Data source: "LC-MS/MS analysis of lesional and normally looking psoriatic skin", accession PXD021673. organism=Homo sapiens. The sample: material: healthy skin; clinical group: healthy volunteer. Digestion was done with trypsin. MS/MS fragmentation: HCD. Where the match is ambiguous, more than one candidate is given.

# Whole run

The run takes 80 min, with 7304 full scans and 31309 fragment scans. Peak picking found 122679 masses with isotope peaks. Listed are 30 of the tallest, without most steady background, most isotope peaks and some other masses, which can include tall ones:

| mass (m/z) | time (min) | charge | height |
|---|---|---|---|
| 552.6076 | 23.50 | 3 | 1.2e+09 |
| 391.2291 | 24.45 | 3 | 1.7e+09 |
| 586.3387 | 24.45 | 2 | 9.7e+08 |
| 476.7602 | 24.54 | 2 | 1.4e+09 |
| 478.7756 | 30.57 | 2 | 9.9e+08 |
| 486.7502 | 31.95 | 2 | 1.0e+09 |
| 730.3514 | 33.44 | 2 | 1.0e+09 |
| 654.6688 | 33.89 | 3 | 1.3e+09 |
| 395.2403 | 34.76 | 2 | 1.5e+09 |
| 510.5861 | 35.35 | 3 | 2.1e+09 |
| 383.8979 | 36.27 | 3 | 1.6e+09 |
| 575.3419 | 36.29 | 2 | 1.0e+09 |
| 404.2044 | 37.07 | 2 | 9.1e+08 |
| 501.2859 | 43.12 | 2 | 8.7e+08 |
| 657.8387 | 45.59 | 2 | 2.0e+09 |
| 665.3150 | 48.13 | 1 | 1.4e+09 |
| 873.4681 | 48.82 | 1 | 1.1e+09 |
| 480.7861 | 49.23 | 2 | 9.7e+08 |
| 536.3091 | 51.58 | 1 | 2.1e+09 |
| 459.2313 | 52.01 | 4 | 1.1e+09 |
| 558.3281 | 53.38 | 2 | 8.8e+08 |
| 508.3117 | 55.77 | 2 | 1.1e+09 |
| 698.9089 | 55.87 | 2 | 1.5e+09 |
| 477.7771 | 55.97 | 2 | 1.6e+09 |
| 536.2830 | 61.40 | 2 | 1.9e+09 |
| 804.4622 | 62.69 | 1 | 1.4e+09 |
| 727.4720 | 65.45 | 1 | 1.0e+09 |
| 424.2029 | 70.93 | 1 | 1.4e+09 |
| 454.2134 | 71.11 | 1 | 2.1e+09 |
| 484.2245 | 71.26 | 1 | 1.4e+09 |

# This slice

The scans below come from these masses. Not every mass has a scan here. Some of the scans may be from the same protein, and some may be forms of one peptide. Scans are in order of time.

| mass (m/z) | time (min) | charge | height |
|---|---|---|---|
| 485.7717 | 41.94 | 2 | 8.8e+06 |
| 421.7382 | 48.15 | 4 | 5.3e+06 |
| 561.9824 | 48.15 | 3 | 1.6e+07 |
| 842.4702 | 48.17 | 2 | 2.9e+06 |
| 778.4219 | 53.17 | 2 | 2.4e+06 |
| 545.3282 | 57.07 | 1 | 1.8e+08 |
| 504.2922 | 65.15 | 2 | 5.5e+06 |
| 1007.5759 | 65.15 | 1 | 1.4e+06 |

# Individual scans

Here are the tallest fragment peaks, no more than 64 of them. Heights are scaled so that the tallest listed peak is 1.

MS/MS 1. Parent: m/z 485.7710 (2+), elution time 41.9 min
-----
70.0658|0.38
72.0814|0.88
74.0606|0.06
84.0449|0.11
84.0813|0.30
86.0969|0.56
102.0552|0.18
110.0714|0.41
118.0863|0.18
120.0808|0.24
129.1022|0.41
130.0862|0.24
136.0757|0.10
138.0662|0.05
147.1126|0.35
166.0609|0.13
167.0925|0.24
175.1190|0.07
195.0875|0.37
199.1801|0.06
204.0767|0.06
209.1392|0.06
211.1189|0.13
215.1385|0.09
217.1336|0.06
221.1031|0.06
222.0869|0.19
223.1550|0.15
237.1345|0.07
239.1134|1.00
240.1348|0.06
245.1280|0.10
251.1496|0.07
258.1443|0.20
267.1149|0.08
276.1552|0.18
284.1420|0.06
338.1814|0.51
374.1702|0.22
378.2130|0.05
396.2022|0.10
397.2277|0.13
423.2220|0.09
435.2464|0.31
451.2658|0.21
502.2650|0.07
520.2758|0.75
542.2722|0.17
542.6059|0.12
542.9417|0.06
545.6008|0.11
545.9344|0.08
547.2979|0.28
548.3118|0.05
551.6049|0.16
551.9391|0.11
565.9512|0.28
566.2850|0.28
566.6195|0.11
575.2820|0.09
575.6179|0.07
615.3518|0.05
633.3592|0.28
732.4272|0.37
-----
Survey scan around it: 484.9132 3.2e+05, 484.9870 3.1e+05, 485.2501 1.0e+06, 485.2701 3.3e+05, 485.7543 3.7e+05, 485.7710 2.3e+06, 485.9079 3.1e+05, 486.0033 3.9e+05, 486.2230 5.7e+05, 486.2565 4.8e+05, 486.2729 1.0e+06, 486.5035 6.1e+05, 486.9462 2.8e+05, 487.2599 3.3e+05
Interpretation: THVLPFEK
Assignment confidence: very high, 99%
Peak assignments:
ion	m/z
y1 +K	147.1126
y2 +E	276.1552
y3 +F	423.2220
y4 +P	520.2758
y5 +L	633.3592
y6 +V	732.4272
y7++ +H	435.2464
b2 +TH	239.1134
b3 +V	338.1814
b4 +L	451.2658
y1-H2O	129.1022
y1-NH3	130.0862
y2-H2O	258.1443
y4-H2O	502.2650
y5-H2O	615.3518
b2-H2O	221.1031
b4-H2O++	217.1336
a1	74.0606
a2	211.1189
int. HV-CO	209.1392
int. HV	237.1345
int. PF	245.1280
int. PFE	374.1702
Imm-P	70.0658
Imm-V	72.0814
Imm-E-H2O	84.0449
Imm-K-NH3	84.0813
Imm-L/I	86.0969
Imm-E	102.0552
Imm-H	110.0714
Imm-F	120.0808

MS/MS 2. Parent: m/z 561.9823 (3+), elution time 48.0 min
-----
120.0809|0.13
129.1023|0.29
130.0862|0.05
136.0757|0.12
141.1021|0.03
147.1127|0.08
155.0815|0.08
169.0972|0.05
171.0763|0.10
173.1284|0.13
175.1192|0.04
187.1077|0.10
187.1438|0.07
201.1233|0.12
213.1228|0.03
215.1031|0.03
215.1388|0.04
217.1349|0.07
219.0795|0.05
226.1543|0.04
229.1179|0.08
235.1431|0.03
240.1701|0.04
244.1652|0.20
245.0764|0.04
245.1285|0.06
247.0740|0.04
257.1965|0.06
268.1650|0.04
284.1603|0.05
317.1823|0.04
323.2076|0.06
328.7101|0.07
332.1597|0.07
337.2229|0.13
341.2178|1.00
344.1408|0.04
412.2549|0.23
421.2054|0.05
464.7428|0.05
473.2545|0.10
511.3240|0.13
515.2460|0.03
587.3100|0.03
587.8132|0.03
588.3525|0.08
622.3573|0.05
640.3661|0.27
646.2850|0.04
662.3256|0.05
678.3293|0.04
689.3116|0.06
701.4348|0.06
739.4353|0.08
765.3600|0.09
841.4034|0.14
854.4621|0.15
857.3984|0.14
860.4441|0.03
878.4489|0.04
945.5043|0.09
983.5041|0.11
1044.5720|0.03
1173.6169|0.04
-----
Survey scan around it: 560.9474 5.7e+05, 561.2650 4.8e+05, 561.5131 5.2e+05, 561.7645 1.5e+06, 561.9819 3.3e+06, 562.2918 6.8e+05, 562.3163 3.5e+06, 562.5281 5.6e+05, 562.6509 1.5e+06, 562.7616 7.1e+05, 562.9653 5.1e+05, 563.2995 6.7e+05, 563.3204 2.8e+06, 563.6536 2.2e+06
Interpretation: KKPFSIEDVEVAPPK
Assignment confidence: very high, 99%
Peak assignments:
ion	m/z
y1 +K	147.1127
y2 +P	244.1652
y3 +P	341.2178
y4 +A	412.2549
y5 +V	511.3240
y6 +E	640.3661
y7 +V	739.4353
y8 +D	854.4621
y9 +E	983.5041
b2 +KK	257.1965
b2++	129.1023
b5 +PFS	588.3525
b6 +I	701.4348
b8 +ED	945.5043
b8++	473.2545
b9 +V	1044.5720
b10 +E	1173.6169
b10++	587.3100
y1-NH3	130.0862
y2-H2O	226.1543
y3-H2O	323.2076
y6-H2O	622.3573
b2-NH3	240.1701
b3-NH3	337.2229
b8-NH3++	464.7428
int. AP-CO	141.1021
int. AP	169.0972
int. SI-CO	173.1284
int. DV-CO	187.1077
int. SI	201.1233
int. DV	215.1031
int. PF-CO	217.1349
int. VE	229.1179
int. ED	245.0764
int. PF	245.1285
int. VAP	268.1650
int. PFS	332.1597
int. PFSIED	689.3116
Imm-F	120.0809
b10++ isotope	587.8132

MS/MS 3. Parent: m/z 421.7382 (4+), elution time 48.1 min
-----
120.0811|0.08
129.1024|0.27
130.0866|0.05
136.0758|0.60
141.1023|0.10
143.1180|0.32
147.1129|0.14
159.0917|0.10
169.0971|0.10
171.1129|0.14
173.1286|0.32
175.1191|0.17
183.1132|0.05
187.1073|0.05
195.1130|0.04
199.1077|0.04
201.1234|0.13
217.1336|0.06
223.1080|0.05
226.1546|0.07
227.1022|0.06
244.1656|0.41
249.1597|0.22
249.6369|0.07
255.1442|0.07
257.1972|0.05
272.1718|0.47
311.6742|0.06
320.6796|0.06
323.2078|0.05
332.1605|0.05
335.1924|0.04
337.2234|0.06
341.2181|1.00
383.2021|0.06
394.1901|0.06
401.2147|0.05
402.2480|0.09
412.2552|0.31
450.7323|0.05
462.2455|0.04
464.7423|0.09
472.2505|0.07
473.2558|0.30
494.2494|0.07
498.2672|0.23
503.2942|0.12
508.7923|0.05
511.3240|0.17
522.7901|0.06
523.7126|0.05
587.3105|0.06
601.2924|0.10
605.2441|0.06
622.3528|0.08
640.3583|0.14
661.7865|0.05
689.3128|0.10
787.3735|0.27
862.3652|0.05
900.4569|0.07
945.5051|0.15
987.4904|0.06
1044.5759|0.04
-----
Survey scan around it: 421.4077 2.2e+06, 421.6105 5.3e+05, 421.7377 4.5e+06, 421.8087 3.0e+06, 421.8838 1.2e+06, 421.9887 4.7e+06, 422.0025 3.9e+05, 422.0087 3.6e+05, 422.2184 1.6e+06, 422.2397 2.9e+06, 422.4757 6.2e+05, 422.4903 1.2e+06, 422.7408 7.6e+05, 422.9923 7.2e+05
The same neutral mass as scan 2, in a different charge state and at about the same time. Shared peaks include scan 2's b8++, b9, b10++, y1, y2, y3, y4 and y5.
Interpretation: KKPFSIEDVEVAPPK
Assignment confidence: very high, 99%
Peak assignments:
ion	m/z
y1 +K	147.1129
y2 +P	244.1656
y3 +P	341.2181
y3++	171.1129
y4 +A	412.2552
y5 +V	511.3240
b2 +KK	257.1972
b2++	129.1024
b8	945.5051
b8++	473.2558
b9 +V	1044.5759
b9++	522.7901
b10++ +E	587.3105
y1-NH3	130.0866
y2-H2O	226.1546
y3-H2O	323.2078
y6-H2O	622.3528
b3-NH3	337.2234
b8-NH3++	464.7423
int. AP-CO	141.1023
int. AP	169.0971
int. SI-CO	173.1286
int. SI-H2O	183.1132
int. PP	195.1130
int. SI	201.1234
int. PFS	332.1605
int. PFSIED	689.3128
Imm-F	120.0811

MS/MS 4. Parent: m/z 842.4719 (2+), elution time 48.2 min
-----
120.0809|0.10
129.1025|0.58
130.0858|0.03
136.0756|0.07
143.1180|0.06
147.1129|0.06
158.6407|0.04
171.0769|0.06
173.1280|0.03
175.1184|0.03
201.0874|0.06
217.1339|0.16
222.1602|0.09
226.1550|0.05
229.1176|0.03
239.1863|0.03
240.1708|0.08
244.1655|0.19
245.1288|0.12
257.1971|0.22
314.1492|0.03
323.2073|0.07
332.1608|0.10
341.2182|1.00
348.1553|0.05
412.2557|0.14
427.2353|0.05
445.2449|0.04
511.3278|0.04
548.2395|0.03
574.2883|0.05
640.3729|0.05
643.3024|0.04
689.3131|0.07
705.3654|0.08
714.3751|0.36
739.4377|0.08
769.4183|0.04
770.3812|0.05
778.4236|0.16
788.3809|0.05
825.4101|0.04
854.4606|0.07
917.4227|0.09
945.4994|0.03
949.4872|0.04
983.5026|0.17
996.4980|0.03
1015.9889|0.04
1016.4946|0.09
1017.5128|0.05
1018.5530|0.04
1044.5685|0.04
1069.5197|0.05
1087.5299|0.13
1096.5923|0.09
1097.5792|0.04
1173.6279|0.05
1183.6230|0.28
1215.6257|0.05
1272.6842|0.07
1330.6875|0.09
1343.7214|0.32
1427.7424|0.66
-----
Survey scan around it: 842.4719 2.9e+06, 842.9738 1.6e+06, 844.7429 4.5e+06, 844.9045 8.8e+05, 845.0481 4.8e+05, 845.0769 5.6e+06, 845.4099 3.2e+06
Same neutral mass as scan 2, in a different charge state and at about the same time. The peaks in common include scan 2's y2, y3, y4, y5, y6, y7, y8 and y9.
Interpretation: KKPFSIEDVEVAPPK
Assignment confidence: very high, 99%
Peak assignments:
ion	m/z
y1 +K	147.1129
y2 +P	244.1655
y3 +P	341.2182
y4 +A	412.2557
y5 +V	511.3278
y6 +E	640.3729
y7 +V	739.4377
y8 +D	854.4606
y9 +E	983.5026
y10 +I	1096.5923
y11 +S	1183.6230
y12 +F	1330.6875
y13 +P	1427.7424
y13++	714.3751
y14++ +K	778.4236
b2 +KK	257.1971
b8	945.4994
b9 +V	1044.5685
b10 +E	1173.6279
b11 +V	1272.6842
b12 +A	1343.7214
b14++ +PP	769.4183
y1-H2O	129.1025
y1-NH3	130.0858
y2-H2O	226.1550
y3-H2O	323.2073
y13-H2O++	705.3654
b2-H2O	239.1863
b2-NH3	240.1708
int. PF-CO	217.1339
int. VE	229.1176
int. PF	245.1288
int. PFS-H2O	314.1492
int. PFS	332.1608
int. PFSI	445.2449
int. PFSIE	574.2883
int. PFSIED	689.3131
Imm-F	120.0809

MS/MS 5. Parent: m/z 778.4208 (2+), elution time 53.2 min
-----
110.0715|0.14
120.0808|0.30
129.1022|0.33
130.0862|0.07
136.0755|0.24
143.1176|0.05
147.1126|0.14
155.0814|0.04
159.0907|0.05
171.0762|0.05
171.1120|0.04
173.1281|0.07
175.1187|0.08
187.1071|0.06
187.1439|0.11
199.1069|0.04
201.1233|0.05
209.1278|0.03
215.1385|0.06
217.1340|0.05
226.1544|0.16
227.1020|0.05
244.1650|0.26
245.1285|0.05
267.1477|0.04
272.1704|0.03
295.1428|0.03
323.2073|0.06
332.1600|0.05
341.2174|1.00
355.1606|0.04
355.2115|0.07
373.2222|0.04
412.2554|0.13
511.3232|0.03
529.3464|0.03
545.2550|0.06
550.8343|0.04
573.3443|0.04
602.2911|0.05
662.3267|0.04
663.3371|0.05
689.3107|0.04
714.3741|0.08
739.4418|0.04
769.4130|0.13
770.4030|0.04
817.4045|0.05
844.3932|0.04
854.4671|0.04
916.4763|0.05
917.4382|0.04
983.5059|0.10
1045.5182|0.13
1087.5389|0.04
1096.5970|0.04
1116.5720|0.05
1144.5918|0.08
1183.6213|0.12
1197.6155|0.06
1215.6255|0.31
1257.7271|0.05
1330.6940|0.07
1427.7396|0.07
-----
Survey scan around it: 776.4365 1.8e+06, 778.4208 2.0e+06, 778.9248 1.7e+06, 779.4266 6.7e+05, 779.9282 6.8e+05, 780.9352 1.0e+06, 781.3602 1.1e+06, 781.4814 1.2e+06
Relative to scan 3, this peptide measures about 128.10 Da lighter. Shared peaks include that scan's y1, y2, y3, y4 and y5. Shifted by that mass: scan 3's b8 to 817.4045 (b7 here), b9 to 916.4763 (b8 here).
Interpretation: KPFSIEDVEVAPPK
Assignment confidence: very high, 99%
Peak assignments:
ion	m/z
y1 +K	147.1126
y2 +P	244.1650
y3 +P	341.2174
y4 +A	412.2554
y5 +V	511.3232
y7 +VE	739.4418
y8 +D	854.4671
y9 +E	983.5059
y10 +I	1096.5970
y11 +S	1183.6213
y12 +F	1330.6940
y13 +P	1427.7396
y13++	714.3741
b2 +KP	226.1544
b3 +F	373.2222
b5 +SI	573.3443
b7 +ED	817.4045
b8 +V	916.4763
b9 +E	1045.5182
b10 +V	1144.5918
b11 +A	1215.6255
y1-H2O	129.1022
y1-NH3	130.0862
y3-H2O	323.2073
b2-NH3	209.1278
b3-H2O	355.2115
b11-H2O	1197.6155
precursor-H2O++	769.4130
int. VA-CO	143.1176
int. VA	171.1120
int. SI-CO	173.1281
int. SI	201.1233
int. PF-CO	217.1340
int. PF	245.1285
int. PFS	332.1600
int. PFSIED	689.3107
Imm-F	120.0808

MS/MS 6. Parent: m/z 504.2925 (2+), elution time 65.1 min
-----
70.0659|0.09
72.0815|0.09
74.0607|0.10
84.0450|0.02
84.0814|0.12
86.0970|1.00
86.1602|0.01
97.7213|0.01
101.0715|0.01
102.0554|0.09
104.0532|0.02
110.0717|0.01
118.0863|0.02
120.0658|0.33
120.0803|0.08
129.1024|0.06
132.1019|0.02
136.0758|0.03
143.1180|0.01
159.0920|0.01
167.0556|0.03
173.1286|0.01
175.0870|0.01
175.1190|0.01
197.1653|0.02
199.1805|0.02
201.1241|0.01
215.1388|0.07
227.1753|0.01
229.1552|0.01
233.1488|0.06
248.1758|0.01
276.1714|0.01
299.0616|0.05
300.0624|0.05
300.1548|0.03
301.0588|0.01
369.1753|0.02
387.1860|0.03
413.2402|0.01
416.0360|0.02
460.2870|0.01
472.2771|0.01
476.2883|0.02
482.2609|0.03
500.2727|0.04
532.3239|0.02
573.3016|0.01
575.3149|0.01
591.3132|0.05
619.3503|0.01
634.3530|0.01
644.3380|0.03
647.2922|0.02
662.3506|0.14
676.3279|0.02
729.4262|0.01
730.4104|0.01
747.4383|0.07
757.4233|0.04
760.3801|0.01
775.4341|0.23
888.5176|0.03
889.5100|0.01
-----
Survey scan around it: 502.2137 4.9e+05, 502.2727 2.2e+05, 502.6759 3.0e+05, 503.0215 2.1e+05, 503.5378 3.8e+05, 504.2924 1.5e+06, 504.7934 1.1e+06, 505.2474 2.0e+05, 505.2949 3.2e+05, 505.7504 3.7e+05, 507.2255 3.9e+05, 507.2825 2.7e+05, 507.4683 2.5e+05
Interpretation: KFSLDALIT
Assignment confidence: very high, 99%
Peak assignments:
ion	m/z
y1 +T	120.0658
y2 +I	233.1488
b2 +KF	276.1714
b4 +SL	476.2883
b5 +D	591.3132
b6 +A	662.3506
b7 +L	775.4341
b8 +I	888.5176
y1-H2O	102.0554
y2-H2O	215.1388
b5-H2O	573.3016
b6-H2O	644.3380
b7-H2O	757.4233
a2	248.1758
a6	634.3530
a7	747.4383
int. SL-CO	173.1286
int. LI-CO	199.1805
int. SL	201.1241
int. LI	227.1753
int. LDA	300.1548
int. SLDA	387.1860
int. LDAL	413.2402
Imm-T	74.0607
Imm-K-NH3	84.0814
Imm-L/I	86.0970
Imm-F	120.0803

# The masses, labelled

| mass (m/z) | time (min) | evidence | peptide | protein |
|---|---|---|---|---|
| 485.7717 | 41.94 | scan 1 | THVLPFEK | ADH1B (or a close relative) |
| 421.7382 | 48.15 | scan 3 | KKPFSIEDVEVAPPK | ADH1B |
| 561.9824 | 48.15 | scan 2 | KKPFSIEDVEVAPPK | ADH1B |
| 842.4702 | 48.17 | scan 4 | KKPFSIEDVEVAPPK | ADH1B |
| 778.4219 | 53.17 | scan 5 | KPFSIEDVEVAPPK | ADH1B |
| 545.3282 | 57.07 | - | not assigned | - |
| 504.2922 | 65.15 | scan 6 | KFSLDALIT | ADH1B (or a close relative) |
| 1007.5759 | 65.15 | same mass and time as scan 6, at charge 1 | KFSLDALIT | ADH1B (or a close relative) |

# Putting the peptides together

- Scans 1, 2, 3, 4, 5 and 6: 4 peptides of All-trans-retinol dehydrogenase [NAD(+)] ADH1B (ADH1B, P00325). These scans cover residues 19-33 and 340-355 of its 375 residues. 2 of the peptides could also come from a close relative.